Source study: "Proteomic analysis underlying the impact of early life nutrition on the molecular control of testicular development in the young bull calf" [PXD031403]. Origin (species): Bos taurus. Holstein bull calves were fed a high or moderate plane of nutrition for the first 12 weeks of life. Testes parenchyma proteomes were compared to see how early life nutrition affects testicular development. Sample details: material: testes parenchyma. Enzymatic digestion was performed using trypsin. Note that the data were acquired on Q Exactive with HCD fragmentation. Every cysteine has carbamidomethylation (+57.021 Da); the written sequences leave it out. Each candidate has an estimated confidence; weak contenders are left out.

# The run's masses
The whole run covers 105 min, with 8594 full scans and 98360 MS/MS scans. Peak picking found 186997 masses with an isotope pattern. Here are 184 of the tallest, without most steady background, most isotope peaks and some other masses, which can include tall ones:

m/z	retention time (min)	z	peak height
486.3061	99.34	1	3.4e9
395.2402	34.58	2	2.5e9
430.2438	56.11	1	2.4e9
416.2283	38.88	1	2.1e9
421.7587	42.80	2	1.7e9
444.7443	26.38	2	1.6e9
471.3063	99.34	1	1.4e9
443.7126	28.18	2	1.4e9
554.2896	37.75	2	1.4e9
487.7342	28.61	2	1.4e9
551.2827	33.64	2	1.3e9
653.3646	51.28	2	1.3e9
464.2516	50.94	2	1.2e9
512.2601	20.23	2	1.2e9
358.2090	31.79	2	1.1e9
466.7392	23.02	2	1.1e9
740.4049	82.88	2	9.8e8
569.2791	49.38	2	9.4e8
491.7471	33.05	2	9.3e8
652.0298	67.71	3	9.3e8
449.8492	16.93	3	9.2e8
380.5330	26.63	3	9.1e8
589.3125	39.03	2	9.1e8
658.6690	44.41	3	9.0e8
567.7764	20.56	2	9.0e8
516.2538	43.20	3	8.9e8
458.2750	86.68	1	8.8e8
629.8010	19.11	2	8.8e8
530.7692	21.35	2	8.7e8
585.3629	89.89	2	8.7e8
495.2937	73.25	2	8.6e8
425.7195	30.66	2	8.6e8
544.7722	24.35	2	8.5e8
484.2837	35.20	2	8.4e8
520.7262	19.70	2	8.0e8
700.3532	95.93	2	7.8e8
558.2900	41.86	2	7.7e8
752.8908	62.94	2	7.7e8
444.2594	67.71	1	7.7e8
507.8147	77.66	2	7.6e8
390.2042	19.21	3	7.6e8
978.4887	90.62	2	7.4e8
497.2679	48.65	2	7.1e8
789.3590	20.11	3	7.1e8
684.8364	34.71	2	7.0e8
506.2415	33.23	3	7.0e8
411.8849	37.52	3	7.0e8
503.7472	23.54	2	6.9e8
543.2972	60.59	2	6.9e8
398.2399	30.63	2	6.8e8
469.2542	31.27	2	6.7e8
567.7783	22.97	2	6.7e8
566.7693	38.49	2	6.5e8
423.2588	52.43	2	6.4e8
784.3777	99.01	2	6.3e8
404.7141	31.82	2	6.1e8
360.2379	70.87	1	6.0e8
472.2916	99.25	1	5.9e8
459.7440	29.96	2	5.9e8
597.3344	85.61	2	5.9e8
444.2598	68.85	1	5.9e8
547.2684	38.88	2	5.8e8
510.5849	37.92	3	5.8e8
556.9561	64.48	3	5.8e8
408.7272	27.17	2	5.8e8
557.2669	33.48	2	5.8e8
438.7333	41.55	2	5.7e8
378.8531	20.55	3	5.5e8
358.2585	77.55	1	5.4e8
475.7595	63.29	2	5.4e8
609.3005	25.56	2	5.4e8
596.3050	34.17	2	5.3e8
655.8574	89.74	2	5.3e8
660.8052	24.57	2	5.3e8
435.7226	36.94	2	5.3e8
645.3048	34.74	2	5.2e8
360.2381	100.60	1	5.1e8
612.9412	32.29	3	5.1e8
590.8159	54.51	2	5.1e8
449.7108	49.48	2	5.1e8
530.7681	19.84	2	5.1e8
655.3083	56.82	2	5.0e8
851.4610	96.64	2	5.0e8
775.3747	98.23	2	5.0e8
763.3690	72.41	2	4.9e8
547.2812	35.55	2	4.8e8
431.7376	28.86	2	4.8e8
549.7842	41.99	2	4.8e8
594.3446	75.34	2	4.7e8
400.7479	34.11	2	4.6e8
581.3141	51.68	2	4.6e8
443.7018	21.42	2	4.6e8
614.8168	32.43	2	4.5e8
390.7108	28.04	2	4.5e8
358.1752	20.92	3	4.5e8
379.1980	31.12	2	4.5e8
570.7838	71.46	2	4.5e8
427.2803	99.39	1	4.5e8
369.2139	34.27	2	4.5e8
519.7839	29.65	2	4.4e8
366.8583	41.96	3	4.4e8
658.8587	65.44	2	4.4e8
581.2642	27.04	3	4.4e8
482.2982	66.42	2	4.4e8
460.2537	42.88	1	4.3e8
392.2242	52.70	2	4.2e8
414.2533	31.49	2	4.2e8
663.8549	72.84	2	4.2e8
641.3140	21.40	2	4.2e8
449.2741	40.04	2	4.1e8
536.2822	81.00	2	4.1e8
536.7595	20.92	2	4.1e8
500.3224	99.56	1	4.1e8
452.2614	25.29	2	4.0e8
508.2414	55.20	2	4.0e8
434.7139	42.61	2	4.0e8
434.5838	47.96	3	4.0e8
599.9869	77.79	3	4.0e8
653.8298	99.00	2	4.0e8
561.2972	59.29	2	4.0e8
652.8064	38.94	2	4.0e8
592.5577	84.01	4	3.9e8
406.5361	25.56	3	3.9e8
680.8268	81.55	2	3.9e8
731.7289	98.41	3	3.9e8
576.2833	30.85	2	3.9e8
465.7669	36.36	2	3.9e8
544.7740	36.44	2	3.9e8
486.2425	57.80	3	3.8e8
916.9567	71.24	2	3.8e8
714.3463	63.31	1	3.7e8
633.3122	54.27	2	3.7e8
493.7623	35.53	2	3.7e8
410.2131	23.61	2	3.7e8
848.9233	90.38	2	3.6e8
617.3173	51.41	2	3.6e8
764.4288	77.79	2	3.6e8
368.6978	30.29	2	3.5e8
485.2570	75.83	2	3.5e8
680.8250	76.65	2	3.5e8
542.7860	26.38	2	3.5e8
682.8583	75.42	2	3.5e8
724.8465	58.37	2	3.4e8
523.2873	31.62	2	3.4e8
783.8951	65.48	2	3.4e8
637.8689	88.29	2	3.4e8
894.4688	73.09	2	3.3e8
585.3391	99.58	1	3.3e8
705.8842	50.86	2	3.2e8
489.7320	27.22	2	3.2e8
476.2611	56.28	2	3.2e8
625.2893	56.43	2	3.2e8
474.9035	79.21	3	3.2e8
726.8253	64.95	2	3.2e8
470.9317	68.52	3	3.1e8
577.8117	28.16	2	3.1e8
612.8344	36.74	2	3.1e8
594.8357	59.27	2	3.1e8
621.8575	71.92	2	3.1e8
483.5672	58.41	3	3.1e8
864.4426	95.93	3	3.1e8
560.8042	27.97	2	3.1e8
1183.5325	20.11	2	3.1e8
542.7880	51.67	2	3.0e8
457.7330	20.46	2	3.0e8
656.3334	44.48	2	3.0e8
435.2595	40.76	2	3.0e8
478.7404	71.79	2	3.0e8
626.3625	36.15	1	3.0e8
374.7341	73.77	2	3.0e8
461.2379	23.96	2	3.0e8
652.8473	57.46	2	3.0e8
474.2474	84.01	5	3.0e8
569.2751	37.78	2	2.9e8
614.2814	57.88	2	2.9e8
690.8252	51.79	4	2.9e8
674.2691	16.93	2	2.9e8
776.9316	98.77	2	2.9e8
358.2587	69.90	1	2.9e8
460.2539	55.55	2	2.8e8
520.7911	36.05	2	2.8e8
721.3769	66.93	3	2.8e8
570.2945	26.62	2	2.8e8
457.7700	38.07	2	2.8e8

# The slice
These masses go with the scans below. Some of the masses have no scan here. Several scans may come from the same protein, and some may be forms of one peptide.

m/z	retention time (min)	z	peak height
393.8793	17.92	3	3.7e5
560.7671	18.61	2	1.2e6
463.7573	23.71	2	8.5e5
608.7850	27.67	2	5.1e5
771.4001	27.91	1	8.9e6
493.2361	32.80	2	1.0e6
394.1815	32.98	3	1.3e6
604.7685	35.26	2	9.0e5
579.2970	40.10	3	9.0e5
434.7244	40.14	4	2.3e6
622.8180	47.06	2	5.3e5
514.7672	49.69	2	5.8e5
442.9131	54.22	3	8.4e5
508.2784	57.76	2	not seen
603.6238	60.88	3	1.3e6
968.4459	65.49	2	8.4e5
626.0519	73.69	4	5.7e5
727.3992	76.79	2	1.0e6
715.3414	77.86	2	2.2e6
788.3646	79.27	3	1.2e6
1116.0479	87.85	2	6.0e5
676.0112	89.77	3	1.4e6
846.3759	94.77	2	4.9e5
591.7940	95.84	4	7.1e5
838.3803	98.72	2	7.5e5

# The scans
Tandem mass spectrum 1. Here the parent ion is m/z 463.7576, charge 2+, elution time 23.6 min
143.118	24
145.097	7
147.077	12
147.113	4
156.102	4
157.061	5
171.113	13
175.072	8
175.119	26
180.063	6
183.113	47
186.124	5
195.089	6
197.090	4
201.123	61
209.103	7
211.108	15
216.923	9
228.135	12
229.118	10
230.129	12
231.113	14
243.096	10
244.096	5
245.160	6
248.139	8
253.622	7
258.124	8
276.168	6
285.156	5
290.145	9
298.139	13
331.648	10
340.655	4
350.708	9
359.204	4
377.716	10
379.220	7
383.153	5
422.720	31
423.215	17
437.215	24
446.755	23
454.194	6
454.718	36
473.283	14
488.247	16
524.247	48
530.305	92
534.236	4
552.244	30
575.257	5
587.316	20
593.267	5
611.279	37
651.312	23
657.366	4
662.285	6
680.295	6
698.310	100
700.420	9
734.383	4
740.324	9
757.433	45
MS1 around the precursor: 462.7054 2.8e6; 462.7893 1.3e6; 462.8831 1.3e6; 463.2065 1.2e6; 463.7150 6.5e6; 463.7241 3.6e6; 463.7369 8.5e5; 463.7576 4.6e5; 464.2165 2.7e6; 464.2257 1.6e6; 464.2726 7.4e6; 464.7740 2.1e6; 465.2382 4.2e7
Possible sequences:
1) TAPGASPGLR [0.90]
Protein: LEM domain-containing protein 2 (LEMD2, E1B828)
Fragment matches: 145.10 [a2] | 175.12 [y1] | 377.72 [y8(2+)] | 657.37 [y7] | 734.38 [b9-H2O]
Likely also present: EVSSSFDR (2+), giving 229.12 [b2] | 290.15 [y2] | 437.22 [y3] | 524.25 [y4] | 611.28 [y5] | 698.31 [y6]

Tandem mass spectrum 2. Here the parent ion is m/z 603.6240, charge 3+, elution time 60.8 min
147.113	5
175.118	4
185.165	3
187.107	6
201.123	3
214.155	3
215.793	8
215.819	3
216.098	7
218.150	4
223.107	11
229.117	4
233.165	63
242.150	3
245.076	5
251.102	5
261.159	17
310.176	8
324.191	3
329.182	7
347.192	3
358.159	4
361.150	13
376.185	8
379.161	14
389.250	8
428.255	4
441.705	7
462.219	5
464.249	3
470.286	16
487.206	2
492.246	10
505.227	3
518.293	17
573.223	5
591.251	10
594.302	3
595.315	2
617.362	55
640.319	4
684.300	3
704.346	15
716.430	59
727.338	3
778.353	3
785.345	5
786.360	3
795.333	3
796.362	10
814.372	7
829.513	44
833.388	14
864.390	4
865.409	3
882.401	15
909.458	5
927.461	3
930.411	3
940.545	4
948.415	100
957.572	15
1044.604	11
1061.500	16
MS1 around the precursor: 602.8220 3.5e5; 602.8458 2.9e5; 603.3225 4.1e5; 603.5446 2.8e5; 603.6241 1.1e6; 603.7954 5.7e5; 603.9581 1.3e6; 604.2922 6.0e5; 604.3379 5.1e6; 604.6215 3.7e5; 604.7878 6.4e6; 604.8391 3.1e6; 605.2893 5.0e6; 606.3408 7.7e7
Possible sequences:
1) M(+15.99)LEHLSSLPTQMDYK [0.90]
Protein: Signal peptidase complex subunit 1 (SPCS1, Q3T134)
Fragment matches: 147.11 [y1] | 310.18 [y2] | 441.71 [y7(2+)] | 640.32 [b5] | 684.30 [y5] | 727.34 [b6] | 785.35 [y6] | 796.36 [b7-H2O] | 814.37 [b7] | 864.39 [y7-H2O] | 882.40 [y7] | 909.46 [b8-H2O] | 927.46 [b8]
Likely also present: YSQLVVETIR (2+), giving 175.12 [y1] | 251.10 [b2] | 379.16 [b3] | 389.25 [y3] | 492.25 [b4] | 518.29 [y4] | 617.36 [y5] | 716.43 [y6] | 829.51 [y7] | 957.57 [y8] | 1044.60 [y9]

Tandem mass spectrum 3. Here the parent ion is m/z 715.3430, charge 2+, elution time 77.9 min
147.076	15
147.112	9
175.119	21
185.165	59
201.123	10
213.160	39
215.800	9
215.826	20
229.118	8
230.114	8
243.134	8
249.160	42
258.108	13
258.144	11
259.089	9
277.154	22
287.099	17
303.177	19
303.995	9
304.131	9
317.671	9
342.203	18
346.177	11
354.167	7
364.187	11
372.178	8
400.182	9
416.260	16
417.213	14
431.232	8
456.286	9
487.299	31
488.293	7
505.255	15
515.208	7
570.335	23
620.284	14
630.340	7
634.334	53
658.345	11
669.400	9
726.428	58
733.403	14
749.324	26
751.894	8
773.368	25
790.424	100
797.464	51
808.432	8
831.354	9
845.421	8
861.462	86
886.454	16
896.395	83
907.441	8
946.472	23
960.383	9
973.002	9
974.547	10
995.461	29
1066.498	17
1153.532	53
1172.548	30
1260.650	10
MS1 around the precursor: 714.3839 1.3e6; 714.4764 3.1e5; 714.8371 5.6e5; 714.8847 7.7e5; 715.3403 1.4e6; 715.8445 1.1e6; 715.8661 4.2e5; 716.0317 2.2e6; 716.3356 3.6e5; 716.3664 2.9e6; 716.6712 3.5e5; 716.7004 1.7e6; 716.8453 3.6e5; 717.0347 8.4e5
Possible sequences:
1) LYSAVFEDICGR [0.99]
Protein: Pseudouridine 5'-phosphatase (PUDP, A0AAA9S7Z9)
Fragment matches: 175.12 [y1] | 249.16 [a2] | 258.14 [internal SAV] | 277.15 [b2] | 346.18 [b3-H2O] | 364.19 [b3] | 417.21 [b4-H2O] | 505.26 [y4] | 620.28 [y5] | 749.32 [y6] | 896.40 [y7] | 995.46 [y8] | 1066.50 [y9] | 1153.53 [y10]
Likely also present: VIESTQDLGNDLAGVM(+15.99)ALQR (3+), giving 213.16 [b2] | 303.18 [y2] | 342.20 [b3] | 416.26 [y3] | 487.30 [y4] | 634.33 [y5] | 658.35 [b6] | 733.40 [y6] | 773.37 [b7] | 790.42 [y7] | 861.46 [y8] | 886.45 [b8] | 974.55 [y9] | 1172.55 [b11]

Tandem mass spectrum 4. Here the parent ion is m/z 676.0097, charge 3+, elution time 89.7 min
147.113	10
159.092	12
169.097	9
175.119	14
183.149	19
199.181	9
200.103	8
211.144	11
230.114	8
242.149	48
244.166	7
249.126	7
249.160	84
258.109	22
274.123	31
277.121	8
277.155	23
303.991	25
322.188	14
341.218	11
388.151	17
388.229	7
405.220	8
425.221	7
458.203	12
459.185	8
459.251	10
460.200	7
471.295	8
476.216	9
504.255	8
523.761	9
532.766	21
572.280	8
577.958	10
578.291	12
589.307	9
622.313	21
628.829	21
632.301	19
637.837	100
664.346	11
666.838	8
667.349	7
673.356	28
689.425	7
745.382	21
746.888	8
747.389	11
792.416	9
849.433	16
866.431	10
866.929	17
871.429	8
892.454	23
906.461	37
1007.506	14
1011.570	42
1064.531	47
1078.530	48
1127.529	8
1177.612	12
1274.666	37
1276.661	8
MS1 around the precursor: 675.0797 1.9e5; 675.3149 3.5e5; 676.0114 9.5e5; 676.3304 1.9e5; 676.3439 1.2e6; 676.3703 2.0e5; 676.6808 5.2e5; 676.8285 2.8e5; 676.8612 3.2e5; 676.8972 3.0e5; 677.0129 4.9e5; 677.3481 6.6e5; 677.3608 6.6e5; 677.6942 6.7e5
Possible sequences:
1) YLQEFAPLGTGGGLYHFR [0.99]
Protein: Mannose-1-phosphate guanylyltransferase regulatory subunit alpha (GMPPA, E1BEN4)
Fragment matches: 169.10 [internal AP] | 175.12 [y1] | 183.15 [internal PL-CO] | 211.14 [internal PL] | 230.11 [internal QE-CO] | 242.15 [internal LQ] | 249.16 [a2] | 258.11 [internal QE] | 277.16 [b2] | 322.19 [y2] | 405.22 [b3] | 425.22 [y7(2+)] | 459.25 [y3] | 476.22 [internal QEFA] | 504.26 [y9(2+)] | 523.76 [y10-H2O(2+)] | 532.77 [y10(2+)] | 589.31 [y11(2+)] | 622.31 [y4] | 628.83 [y12-H2O(2+)] | 637.84 [y12(2+)] | 664.35 [y13-H2O(2+)] | 673.36 [y13(2+)] | 746.89 [y14(2+)] | 747.39 [y14(2+) iso1] | 792.42 [y6] | 849.43 [y7] | 866.43 [y16-H2O(2+)] | 866.93 [y16-NH3(2+)] | 906.46 [y8] | 1007.51 [y9] | 1064.53 [y10] | 1274.67 [y12]
Likely also present: LCWFLDEAAAR (2+), giving 274.12 [b2] | 388.23 [y4] | 460.20 [b3] | 632.30 [y6] | 745.38 [y7] | 892.45 [y8] | 1078.53 [y9]

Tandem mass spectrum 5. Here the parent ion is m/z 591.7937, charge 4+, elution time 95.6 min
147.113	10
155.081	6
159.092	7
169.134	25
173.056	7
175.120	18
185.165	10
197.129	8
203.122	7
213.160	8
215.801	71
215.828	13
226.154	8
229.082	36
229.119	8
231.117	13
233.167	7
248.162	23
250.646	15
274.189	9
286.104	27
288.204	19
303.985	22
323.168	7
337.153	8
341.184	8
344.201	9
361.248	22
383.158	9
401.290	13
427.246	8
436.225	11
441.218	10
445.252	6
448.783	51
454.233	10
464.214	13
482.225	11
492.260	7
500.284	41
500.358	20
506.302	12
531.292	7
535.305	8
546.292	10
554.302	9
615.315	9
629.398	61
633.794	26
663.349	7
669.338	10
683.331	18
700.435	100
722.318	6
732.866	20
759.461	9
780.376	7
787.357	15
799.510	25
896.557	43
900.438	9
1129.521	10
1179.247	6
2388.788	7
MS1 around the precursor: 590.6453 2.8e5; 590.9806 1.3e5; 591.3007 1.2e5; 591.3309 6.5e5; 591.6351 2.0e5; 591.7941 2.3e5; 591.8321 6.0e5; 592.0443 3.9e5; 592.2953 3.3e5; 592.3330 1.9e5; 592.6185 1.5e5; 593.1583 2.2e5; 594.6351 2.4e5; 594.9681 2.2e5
Possible sequences:
1) HQDFFGLFHHVVLGDDPEVR [0.90]
Protein: Pseudouridine 5'-phosphatase (PUDP, A0AAA9S7Z9)
Fragment matches: 175.12 [y1] | 250.65 [y4(2+)] | 274.19 [y2] | 500.28 [y4] | 615.32 [y5] | 633.79 [b10(2+)] | 683.33 [b11(2+)] | 732.87 [b12(2+)] | 787.36 [y7] | 900.44 [y8] | 1129.52 [b9]

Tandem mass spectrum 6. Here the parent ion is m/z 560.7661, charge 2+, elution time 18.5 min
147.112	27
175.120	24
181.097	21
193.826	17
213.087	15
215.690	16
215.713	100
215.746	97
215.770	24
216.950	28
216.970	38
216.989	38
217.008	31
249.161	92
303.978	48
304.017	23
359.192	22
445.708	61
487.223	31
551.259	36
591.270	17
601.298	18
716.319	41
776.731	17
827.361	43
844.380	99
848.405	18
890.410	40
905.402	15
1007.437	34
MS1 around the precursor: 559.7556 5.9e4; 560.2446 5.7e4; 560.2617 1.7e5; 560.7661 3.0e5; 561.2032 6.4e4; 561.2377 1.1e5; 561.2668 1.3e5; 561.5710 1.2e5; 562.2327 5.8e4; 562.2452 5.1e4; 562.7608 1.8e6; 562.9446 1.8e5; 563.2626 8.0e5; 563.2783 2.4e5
Possible sequences:
1) LYQDQNPDK [0.99]
Protein: Guanine nucleotide-binding protein subunit alpha-14 (GNA14, P38408)
Fragment matches: 147.11 [y1] | 249.16 [a2] | 359.19 [y3] | 601.30 [y5] | 716.32 [y6] | 844.38 [y7] | 1007.44 [y8]

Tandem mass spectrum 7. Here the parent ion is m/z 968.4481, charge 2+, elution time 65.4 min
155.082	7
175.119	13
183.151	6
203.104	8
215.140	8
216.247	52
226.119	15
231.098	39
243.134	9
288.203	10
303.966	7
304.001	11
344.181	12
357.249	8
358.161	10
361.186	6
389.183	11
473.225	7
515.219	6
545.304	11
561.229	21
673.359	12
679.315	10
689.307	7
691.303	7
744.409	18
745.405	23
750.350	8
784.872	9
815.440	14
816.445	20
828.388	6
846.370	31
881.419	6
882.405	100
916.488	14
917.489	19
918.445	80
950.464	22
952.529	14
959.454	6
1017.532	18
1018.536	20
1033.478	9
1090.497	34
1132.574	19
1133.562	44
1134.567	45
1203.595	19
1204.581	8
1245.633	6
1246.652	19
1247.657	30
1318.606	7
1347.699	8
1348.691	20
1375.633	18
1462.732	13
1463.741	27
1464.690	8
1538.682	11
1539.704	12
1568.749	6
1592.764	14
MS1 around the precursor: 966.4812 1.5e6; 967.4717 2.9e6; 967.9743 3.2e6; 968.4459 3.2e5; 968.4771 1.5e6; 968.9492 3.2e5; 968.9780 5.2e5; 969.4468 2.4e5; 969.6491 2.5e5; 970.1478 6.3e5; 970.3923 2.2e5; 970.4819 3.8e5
Possible sequences:
1) ATPGAYGDIGDPAASWSGSR [0.99]
Protein: LEM domain-containing protein 2 (LEMD2, E1B828)
Fragment matches: 155.08 [b2-H2O] | 175.12 [y1] | 226.12 [internal PGA] | 389.18 [y4-NH3] | 561.23 [internal PGAYGD] | 679.32 [y6] | 750.35 [y7] | 828.39 [b9-H2O] | 882.41 [y18(2+)] | 918.45 [y9] | 959.45 [parent-H2O(2+)] | 1033.48 [y10] | 1090.50 [y11] | 1203.60 [y12] | 1318.61 [y13] | 1375.63 [y14] | 1538.68 [y15]

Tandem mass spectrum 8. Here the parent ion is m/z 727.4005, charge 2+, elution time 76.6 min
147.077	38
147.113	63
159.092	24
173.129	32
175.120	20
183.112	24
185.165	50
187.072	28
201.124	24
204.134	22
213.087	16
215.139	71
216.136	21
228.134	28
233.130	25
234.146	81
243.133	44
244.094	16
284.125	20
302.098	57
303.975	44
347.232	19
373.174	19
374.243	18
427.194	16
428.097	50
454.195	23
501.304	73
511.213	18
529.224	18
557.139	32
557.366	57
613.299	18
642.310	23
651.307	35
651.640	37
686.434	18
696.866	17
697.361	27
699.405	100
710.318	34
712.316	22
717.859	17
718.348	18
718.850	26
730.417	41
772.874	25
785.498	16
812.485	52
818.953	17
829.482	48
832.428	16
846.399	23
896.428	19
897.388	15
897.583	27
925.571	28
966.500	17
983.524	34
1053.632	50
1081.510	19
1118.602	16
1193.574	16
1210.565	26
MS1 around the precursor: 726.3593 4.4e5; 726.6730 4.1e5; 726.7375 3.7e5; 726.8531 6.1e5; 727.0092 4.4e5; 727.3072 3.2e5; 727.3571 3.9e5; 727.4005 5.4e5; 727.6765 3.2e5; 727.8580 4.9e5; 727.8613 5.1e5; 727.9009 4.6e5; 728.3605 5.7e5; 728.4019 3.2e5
Possible sequences:
1) GEDVGALLPTPGLSK [0.99]
Protein: IgG receptor FcRn large subunit p51 (FCGRT, F6R592)
Fragment matches: 147.11 [y1] | 187.07 [b2] | 216.14 [y2-H2O] | 228.13 [internal VGA] | 234.15 [y2] | 302.10 [b3] | 347.23 [y3] | 501.30 [y5] | 511.21 [b6-H2O] | 529.22 [b6] | 642.31 [b7] | 699.41 [y7] | 812.49 [y8] | 925.57 [y9] | 1053.63 [y11]

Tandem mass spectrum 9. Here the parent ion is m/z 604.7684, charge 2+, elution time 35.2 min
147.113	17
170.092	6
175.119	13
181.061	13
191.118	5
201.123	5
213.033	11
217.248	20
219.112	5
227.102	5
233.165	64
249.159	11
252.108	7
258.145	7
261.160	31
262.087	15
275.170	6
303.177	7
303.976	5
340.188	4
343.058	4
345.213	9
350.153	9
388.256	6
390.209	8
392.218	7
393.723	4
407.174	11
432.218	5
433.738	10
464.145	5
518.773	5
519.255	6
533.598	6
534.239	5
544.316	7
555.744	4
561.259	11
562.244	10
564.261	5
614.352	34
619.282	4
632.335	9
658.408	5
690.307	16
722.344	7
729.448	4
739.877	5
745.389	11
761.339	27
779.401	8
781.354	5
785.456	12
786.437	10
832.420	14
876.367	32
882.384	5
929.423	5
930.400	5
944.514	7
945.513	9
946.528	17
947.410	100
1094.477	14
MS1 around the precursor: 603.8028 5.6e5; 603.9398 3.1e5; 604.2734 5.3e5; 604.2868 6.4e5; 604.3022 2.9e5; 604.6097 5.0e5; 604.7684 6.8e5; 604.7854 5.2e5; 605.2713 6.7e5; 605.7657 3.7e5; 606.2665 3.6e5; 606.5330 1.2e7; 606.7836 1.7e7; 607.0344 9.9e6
Possible sequences:
1) NM(+15.99)DSMPELQK [0.99]
Protein: Regulator of nonsense transcripts 1 (UPF1, A0AAA9T089)
Fragment matches: 147.11 [y1] | 258.15 [y2-NH3] | 262.09 [b2] | 275.17 [y2] | 388.26 [y3] | 464.15 [b4] | 614.35 [y5] | 745.39 [y6] | 832.42 [y7] | 929.42 [y8-H2O] | 1094.48 [y9]
Likely also present: ANDQFLESQR (2+), giving 175.12 [y1] | 303.18 [y2] | 390.21 [y3] | 519.26 [y4] | 632.34 [y5] | 779.40 [y6]

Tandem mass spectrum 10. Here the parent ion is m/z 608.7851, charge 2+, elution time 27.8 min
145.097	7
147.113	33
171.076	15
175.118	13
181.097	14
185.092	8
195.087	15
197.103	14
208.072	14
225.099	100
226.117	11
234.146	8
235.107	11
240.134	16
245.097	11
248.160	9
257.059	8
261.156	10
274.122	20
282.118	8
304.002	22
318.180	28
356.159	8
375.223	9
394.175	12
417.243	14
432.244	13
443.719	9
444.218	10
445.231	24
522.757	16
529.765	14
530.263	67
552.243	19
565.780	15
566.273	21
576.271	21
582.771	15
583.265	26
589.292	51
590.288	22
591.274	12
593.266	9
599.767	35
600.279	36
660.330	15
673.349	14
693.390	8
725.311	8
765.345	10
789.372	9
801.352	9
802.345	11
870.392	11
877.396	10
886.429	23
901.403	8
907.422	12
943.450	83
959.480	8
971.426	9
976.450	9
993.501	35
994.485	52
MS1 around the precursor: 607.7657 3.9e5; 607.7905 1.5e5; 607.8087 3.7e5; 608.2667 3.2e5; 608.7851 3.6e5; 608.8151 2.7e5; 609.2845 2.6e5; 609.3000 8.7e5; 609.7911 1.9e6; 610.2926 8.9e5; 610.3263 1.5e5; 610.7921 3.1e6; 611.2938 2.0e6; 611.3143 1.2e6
Possible sequences:
1) LCGPEAPSETR [0.99]
Protein: Pentraxin-related protein PTX3 (PTX3, Q0VCG9)
Fragment matches: 175.12 [y1] | 274.12 [b2] | 443.72 [y8(2+)] | 444.22 [y8(2+) iso1] | 552.24 [y10(2+)] | 589.29 [y5] | 600.28 [parent-NH3(2+)] | 660.33 [y6] | 789.37 [y7] | 886.43 [y8] | 943.45 [y9]

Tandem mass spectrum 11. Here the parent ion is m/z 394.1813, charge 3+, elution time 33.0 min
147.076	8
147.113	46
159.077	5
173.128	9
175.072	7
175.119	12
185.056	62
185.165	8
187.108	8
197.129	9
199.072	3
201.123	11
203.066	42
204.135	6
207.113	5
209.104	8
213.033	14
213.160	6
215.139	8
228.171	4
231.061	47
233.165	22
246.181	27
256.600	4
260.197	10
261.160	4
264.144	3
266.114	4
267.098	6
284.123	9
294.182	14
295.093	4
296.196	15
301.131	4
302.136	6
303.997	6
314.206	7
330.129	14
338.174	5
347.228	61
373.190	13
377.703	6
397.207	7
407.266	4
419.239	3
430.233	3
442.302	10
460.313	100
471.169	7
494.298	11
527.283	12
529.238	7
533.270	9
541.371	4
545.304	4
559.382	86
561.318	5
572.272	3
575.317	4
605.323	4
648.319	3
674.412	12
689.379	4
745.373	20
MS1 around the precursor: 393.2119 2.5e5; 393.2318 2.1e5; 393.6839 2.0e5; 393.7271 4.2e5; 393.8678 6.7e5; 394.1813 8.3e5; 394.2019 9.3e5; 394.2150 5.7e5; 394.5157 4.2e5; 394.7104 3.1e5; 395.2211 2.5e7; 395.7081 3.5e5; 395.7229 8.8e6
Possible sequences:
1) AHM(+15.99)DSESLFK [0.90]
Protein: Mannose-1-phosphate guanylyltransferase regulatory subunit alpha (GMPPA, E1BEN4)
Fragment matches: 147.11 [y1] | 204.14 [y3(2+)] | 209.10 [b2] | 294.18 [y2] | 407.27 [y3] | 471.17 [b4] | 494.30 [y4]

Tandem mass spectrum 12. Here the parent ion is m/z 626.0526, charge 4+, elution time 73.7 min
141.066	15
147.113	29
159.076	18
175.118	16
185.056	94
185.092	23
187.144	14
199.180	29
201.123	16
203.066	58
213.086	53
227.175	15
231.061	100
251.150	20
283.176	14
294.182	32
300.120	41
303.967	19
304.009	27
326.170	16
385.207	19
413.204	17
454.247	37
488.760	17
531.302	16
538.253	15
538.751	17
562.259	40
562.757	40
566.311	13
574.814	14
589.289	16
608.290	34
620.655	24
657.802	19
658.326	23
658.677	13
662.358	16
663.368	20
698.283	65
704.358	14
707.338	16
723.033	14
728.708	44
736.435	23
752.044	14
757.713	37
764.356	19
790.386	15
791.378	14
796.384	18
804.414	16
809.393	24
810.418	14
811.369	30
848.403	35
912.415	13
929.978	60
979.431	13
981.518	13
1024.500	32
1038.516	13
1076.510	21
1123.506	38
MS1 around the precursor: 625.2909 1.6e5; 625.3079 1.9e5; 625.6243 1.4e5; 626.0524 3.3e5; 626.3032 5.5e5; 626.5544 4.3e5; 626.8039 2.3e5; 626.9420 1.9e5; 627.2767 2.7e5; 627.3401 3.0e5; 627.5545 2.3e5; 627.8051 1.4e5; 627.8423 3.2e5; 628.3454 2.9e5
Possible sequences: unidentified

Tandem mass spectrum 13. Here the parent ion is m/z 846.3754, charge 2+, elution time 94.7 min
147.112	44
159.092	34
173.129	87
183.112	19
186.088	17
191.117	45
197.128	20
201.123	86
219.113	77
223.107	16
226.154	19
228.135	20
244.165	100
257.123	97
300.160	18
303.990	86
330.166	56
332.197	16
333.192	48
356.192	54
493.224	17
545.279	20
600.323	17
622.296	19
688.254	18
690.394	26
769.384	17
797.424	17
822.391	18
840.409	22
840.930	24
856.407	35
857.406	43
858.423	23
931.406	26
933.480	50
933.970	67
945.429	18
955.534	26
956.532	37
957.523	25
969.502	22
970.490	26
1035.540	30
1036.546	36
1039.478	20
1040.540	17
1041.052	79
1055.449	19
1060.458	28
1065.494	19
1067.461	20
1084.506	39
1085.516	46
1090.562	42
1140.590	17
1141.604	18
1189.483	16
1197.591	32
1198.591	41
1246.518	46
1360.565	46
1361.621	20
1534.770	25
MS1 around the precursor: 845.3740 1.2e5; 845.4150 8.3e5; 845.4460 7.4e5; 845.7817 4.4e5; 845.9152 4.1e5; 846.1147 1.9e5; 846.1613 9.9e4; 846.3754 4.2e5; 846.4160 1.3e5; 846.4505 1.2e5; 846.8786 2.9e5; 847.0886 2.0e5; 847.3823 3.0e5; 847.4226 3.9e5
Possible sequences:
1) FALNGEEFM(+15.99)MFDPK [0.55]
2) FALNGEEFMM(+15.99)FDPK [0.40]
These differ only in where the modification sits.
Protein: IgG receptor FcRn large subunit p51 (FCGRT, F6R592)
Fragment matches (first sequence): 147.11 [y1] | 191.12 [a2] | 219.11 [b2] | 226.15 [y2-H2O] | 244.17 [y2] | 332.20 [b3] | 356.19 [internal ALNG] | 931.41 [y7] | 1055.45 [b9] | 1060.46 [y8] | 1189.48 [y9] | 1246.52 [y10] | 1360.57 [y11]

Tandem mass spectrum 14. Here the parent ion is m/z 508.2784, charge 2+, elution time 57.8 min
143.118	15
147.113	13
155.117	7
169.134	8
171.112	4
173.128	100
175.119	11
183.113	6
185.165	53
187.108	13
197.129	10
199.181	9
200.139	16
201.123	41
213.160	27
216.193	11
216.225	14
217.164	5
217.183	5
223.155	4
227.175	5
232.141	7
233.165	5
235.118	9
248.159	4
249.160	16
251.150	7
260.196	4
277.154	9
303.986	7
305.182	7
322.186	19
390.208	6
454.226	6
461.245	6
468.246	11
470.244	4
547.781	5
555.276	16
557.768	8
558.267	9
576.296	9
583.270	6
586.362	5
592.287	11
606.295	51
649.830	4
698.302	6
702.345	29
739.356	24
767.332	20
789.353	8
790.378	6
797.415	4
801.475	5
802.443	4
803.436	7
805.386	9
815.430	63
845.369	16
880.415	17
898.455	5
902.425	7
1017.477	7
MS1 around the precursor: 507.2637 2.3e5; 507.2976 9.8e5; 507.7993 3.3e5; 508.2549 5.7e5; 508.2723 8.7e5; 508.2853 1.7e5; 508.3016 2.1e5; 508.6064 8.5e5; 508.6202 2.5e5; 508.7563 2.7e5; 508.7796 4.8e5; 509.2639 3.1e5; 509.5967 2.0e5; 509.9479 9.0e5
Possible sequences:
1) TVLFSYGTK [0.99]
Protein: Pentraxin-related protein PTX3 (PTX3, Q0VCG9)
Fragment matches: 147.11 [y1] | 173.13 [a2] | 183.11 [b2-H2O] | 201.12 [b2] | 248.16 [y2] | 305.18 [y3] | 468.25 [y4] | 555.28 [y5] | 702.35 [y6] | 797.42 [y7-H2O] | 815.43 [y7]
Likely also present: GLFDEYGSK (2+), giving 171.11 [b2] | 454.23 [y4] | 583.27 [y5] | 698.30 [y6] | 845.37 [y7]

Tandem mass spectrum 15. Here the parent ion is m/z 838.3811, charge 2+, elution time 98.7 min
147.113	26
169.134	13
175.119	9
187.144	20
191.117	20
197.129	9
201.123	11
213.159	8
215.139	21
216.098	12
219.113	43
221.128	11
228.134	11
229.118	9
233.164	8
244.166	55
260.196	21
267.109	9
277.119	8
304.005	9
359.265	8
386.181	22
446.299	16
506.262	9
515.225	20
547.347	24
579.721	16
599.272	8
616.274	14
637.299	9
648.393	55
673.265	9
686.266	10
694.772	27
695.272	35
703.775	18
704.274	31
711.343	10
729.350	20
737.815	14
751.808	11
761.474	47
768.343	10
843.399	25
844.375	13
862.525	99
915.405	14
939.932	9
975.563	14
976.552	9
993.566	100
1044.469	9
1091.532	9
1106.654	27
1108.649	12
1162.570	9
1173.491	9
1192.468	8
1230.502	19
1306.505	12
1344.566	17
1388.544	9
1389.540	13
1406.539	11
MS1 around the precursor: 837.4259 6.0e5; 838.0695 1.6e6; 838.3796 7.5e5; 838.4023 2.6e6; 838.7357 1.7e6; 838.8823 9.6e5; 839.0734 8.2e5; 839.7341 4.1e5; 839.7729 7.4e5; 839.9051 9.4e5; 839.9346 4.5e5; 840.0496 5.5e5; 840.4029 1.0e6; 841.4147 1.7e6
Possible sequences:
1) FALNGEEFMMFDPK [0.99]
Protein: IgG receptor FcRn large subunit p51 (FCGRT, F6R592)
Fragment matches: 147.11 [y1] | 191.12 [a2] | 219.11 [b2] | 244.17 [y2] | 506.26 [y4] | 637.30 [y5] | 768.34 [y6] | 915.41 [y7] | 1044.47 [y8] | 1173.49 [y9] | 1230.50 [y10] | 1344.57 [y11]

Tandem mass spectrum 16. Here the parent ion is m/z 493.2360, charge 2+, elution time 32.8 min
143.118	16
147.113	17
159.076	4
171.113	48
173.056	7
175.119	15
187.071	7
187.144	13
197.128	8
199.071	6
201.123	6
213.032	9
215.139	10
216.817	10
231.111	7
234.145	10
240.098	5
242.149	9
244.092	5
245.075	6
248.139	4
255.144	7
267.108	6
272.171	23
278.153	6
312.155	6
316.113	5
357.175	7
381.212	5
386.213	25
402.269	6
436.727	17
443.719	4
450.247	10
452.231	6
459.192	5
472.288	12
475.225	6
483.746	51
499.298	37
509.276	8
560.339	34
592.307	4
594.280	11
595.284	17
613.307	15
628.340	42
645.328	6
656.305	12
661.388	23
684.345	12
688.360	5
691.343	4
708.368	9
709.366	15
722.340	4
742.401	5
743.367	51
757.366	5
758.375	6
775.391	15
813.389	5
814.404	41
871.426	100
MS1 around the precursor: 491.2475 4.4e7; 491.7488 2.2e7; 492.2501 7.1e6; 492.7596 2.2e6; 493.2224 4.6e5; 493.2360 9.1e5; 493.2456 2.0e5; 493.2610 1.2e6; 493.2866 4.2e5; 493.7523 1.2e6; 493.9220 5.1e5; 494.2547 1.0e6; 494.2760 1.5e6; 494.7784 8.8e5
Possible sequences:
1) ESLM(+15.99)QFSK [0.85]
Protein: Regulator of nonsense transcripts 1 (UPF1, A0AAA9T089)
Fragment matches: 147.11 [y1] | 199.07 [b2-H2O] | 234.15 [y2] | 312.16 [b3-H2O] | 381.21 [y3] | 459.19 [b4-H2O] | 509.28 [y4] | 592.31 [y5-CH4SO] | 656.31 [y5]

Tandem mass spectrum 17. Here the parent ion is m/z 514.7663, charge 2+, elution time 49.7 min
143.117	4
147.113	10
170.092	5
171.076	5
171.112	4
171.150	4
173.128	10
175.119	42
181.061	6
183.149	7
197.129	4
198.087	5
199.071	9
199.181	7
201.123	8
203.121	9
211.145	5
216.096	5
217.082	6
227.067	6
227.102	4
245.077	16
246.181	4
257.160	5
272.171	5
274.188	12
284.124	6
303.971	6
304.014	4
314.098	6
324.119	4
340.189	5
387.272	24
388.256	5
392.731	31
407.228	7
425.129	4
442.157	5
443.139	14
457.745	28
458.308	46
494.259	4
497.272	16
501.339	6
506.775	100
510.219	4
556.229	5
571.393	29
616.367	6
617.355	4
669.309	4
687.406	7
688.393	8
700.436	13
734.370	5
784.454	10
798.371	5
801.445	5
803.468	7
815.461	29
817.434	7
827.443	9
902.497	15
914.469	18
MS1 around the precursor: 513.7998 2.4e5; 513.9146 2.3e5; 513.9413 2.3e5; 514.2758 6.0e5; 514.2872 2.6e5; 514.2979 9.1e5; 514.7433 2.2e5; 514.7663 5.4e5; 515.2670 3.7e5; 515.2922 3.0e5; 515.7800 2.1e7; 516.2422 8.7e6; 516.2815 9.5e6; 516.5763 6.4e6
Possible sequences:
1) EDPADILQK [0.90]
Protein: Elongator complex protein 4 (ELP4, Q2TBH6)
Fragment matches: 147.11 [y1] | 217.08 [a2] | 227.07 [b2-H2O] | 245.08 [b2] | 257.16 [y2-H2O] | 324.12 [b3-H2O] | 388.26 [y3] | 392.73 [y7(2+)] | 501.34 [y4] | 616.37 [y5] | 687.41 [y6] | 784.45 [y7]

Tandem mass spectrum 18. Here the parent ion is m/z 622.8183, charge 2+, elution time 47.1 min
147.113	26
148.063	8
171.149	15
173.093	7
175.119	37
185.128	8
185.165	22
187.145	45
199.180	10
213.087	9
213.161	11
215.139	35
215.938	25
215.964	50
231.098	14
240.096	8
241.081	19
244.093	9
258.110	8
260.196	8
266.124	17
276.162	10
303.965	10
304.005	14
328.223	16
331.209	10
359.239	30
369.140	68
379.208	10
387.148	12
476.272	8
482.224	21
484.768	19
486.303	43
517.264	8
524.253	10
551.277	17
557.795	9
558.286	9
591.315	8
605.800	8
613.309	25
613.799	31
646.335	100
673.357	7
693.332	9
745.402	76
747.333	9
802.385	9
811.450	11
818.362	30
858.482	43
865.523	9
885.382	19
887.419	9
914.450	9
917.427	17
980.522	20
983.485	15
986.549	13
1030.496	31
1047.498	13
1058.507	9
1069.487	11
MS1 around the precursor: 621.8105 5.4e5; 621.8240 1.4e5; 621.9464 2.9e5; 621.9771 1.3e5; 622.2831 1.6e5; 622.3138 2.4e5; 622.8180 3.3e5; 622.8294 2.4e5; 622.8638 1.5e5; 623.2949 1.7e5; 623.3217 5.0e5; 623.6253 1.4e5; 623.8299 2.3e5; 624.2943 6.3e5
Possible sequences:
1) EEQLVCPITR [0.99]
Protein: Carboxypeptidase N subunit 2 (CPN2, A6QP30)
Fragment matches: 175.12 [y1] | 231.10 [a2] | 241.08 [b2-H2O] | 276.16 [y2] | 369.14 [b3-H2O] | 387.15 [b3] | 482.22 [b4-H2O] | 484.77 [y8-H2O(2+)] | 486.30 [y4] | 558.29 [y9(2+)] | 646.34 [y5] | 745.40 [y6] | 858.48 [y7] | 986.55 [y8]

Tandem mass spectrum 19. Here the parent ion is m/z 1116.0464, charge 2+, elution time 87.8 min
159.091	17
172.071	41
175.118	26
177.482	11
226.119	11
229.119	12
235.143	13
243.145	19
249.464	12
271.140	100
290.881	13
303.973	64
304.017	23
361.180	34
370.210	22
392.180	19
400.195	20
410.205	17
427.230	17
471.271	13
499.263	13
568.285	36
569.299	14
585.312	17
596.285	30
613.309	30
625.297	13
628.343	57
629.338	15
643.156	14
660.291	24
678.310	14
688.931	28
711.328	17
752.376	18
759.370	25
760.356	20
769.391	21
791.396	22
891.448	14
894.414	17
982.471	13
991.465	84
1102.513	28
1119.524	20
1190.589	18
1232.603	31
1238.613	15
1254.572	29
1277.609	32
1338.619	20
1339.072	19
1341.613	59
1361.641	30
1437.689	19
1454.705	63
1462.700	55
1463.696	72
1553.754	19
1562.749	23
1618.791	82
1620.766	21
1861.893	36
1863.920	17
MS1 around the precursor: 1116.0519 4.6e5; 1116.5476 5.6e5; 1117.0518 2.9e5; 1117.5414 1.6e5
Possible sequences:
1) GNVVGWGVTEIQPHGGAQYVY [0.98]
Protein: Pentraxin-related protein PTX3 (PTX3, Q0VCG9)
Fragment matches: 159.09 [W immonium] | 172.07 [b2] | 226.12 [internal QP] | 243.15 [a3] | 271.14 [b3] | 370.21 [b4] | 400.20 [internal VGWG] | 410.21 [b5-NH3] | 427.23 [b5] | 585.31 [a6] | 596.29 [b6-NH3] | 613.31 [b6] | 752.38 [b8-NH3] | 769.39 [b8] | 894.41 [y8] | 982.47 [b10-NH3] | 991.47 [y9] | 1102.51 [y10-NH3] | 1119.52 [y10] | 1232.60 [y11] | 1361.64 [y12] | 1462.70 [y13] | 1463.70 [y13 iso1] | 1618.79 [y15] | 1861.89 [y17]

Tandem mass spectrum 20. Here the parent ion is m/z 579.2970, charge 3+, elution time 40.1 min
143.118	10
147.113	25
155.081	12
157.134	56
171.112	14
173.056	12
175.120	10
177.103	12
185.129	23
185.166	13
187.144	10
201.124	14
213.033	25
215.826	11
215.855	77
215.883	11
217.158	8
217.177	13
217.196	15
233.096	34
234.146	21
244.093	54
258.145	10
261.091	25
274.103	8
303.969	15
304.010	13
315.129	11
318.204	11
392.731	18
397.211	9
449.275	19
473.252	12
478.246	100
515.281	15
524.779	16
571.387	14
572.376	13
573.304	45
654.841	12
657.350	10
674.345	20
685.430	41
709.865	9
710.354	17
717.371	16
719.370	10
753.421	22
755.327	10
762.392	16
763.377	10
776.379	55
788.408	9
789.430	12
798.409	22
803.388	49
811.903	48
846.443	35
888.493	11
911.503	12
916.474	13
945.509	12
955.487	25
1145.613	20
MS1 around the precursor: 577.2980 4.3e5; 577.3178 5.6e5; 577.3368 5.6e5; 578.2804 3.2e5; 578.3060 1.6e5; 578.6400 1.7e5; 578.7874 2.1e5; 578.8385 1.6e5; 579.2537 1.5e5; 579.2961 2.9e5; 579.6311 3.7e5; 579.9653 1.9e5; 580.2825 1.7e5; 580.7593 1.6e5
Possible sequences:
1) LADQYPHLHNAELSK [0.99]
Protein: Transcription factor SOX-9 (Q9MYY4)
Fragment matches: 147.11 [y1] | 157.13 [a2] | 185.13 [b2] | 234.15 [y2] | 315.13 [internal ADQ] | 524.78 [y9(2+)] | 573.30 [y10(2+)] | 654.84 [y11(2+)] | 709.87 [y12-H2O(2+)] | 710.35 [y12-NH3(2+)] | 776.38 [y13(2+)] | 798.41 [y7] | 803.39 [y14-NH3(2+)] | 811.90 [y14(2+)] | 911.50 [y8] | 1145.61 [y10]

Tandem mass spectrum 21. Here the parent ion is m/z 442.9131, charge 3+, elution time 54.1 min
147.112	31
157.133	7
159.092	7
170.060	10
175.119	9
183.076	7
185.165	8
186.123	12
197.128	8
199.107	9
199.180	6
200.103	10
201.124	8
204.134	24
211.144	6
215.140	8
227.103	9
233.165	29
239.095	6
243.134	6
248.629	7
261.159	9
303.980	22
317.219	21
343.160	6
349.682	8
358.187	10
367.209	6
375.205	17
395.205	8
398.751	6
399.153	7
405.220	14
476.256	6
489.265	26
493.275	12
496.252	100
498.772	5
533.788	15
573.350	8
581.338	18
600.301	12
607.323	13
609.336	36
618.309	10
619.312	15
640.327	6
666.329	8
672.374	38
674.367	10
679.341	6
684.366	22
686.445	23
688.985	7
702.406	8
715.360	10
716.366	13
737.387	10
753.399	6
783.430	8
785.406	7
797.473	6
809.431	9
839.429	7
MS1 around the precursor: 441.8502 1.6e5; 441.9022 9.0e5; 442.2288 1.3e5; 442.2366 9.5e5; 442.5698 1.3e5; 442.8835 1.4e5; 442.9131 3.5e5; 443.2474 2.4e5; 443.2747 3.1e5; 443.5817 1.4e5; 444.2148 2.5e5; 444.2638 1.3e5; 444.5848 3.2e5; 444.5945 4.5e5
Possible sequences:
1) IFASVHPVTPMK [0.99]
Protein: Pentraxin-related protein PTX3 (PTX3, Q0VCG9)
Fragment matches: 147.11 [y1] | 233.17 [a2] | 261.16 [b2] | 375.21 [y3] | 395.21 [internal ASVH] | 405.22 [y7(2+)] | 476.26 [y4] | 489.27 [y9-H2O(2+)] | 533.79 [y10(2+)] | 607.32 [y11(2+)] | 672.37 [y6] | 809.43 [y7]

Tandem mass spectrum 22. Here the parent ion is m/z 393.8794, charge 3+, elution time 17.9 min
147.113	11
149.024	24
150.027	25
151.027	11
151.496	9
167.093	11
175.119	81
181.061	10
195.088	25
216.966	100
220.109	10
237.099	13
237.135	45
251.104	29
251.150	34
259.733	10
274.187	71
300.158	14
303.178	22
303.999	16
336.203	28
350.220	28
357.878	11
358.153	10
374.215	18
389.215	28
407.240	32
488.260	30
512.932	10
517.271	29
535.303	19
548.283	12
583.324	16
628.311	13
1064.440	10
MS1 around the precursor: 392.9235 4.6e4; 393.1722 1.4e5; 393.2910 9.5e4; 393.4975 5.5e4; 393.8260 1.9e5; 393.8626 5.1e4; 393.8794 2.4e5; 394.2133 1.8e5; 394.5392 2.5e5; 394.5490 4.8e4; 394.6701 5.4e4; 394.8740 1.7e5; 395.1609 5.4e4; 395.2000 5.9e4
Possible sequences:
1) VHVAQQQDVR [0.99]
Protein: E3 ubiquitin-protein ligase TM129 (TMEM129, Q08DK0)
Fragment matches: 175.12 [y1] | 237.14 [b2] | 274.19 [y2] | 336.20 [b3] | 389.22 [y3] | 407.24 [b4] | 517.27 [y4] | 535.30 [b5] | 628.31 [y5-NH3]

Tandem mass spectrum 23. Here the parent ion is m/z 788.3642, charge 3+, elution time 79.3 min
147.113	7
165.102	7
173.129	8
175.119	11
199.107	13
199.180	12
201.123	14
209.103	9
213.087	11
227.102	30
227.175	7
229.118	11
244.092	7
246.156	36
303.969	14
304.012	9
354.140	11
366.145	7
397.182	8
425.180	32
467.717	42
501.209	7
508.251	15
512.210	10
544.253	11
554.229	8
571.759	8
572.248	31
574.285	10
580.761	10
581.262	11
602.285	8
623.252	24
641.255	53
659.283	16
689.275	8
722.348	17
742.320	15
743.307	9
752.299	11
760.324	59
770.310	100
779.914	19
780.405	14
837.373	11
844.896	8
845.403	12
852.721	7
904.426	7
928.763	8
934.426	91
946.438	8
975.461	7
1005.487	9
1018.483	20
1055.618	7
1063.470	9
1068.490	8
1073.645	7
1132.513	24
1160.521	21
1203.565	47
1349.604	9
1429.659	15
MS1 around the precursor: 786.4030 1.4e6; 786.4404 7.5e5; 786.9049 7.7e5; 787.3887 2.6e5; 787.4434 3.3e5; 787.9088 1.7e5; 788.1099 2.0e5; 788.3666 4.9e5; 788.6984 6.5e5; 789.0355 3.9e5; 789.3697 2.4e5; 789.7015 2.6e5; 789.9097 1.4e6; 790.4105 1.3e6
Possible sequences:
1) LDNEFDRLEAPEPDVDFDAR [0.99]
Protein: EMILIN-2 (EMILIN2, A0A3Q1LL18)
Fragment matches: 175.12 [y1] | 201.12 [a2] | 229.12 [b2] | 246.16 [y2] | 467.72 [y8(2+)] | 508.25 [y4] | 571.76 [y10-H2O(2+)] | 572.25 [y10-NH3(2+)] | 580.76 [y10(2+)] | 581.26 [y10(2+) iso1] | 602.29 [b10(2+)] | 689.28 [internal PDVDFD] | 722.35 [y6] | 837.37 [y7] | 934.43 [y8] | 946.44 [y16(2+)] | 1063.47 [y9] | 1160.52 [y10] | 1203.57 [b10] | 1429.66 [b12]

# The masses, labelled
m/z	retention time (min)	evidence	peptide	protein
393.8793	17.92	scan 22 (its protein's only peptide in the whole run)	VHVAQQQDVR	TMEM129 (rests on one peptide)
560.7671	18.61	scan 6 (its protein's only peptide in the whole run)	LYQDQNPDK	GNA14 (rests on one peptide)
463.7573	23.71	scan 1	TAPGASPGLR	LEMD2
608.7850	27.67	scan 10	LCGPEAPSETR	PTX3
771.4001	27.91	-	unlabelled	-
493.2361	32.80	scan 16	ESLM(+15.99)QFSK	UPF1
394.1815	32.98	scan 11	AHM(+15.99)DSESLFK	GMPPA
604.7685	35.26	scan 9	NM(+15.99)DSMPELQK	UPF1
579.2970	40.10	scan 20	LADQYPHLHNAELSK	Transcription factor SOX-9 (Q9MYY4)
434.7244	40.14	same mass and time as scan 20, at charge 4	LADQYPHLHNAELSK	Transcription factor SOX-9 (Q9MYY4)
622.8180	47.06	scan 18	EEQLVCPITR	CPN2
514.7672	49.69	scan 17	EDPADILQK	ELP4
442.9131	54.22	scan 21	IFASVHPVTPMK	PTX3
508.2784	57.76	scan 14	TVLFSYGTK	PTX3
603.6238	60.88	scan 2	M(+15.99)LEHLSSLPTQMDYK	SPCS1
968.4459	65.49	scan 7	ATPGAYGDIGDPAASWSGSR	LEMD2
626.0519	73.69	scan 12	unlabelled	-
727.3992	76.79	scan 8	GEDVGALLPTPGLSK	FCGRT
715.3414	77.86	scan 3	LYSAVFEDICGR	PUDP
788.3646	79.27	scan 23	LDNEFDRLEAPEPDVDFDAR	EMILIN2
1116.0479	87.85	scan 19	GNVVGWGVTEIQPHGGAQYVY	PTX3
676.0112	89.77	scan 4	YLQEFAPLGTGGGLYHFR	GMPPA
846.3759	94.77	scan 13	FALNGEEFM(+15.99)MFDPK (site uncertain)	FCGRT
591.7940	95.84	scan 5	HQDFFGLFHHVVLGDDPEVR	PUDP
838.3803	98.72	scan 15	FALNGEEFMMFDPK	FCGRT

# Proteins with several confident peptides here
- Scans 1 and 7: 2 peptides of LEM domain-containing protein 2 (LEMD2, E1B828). These scans cover residues 94-113 and 143-152 of its 495 residues.
- Scans 3 and 5: 2 peptides of Pseudouridine 5'-phosphatase (PUDP, A0AAA9S7Z9). These scans cover residues 28-39 and 130-149 of its 315 residues.
- Scans 4 and 11: 2 peptides of Mannose-1-phosphate guanylyltransferase regulatory subunit alpha (GMPPA, E1BEN4). These scans cover residues 82-99 and 367-376 of its 420 residues.
- Scans 8, 13 and 15: 2 peptides of IgG receptor FcRn large subunit p51 (FCGRT, F6R592). These scans cover residues 143-156 and 347-361 of its 365 residues.
- Scans 9 and 16: 2 peptides of Regulator of nonsense transcripts 1 (UPF1, A0AAA9T089). These scans cover residues 598-607 and 939-946 of its 1149 residues.
- Scans 10, 14, 19 and 21: 4 peptides of Pentraxin-related protein PTX3 (PTX3, Q0VCG9). These scans cover residues 102-112, 193-204, 223-231 and 362-382 of its 382 residues.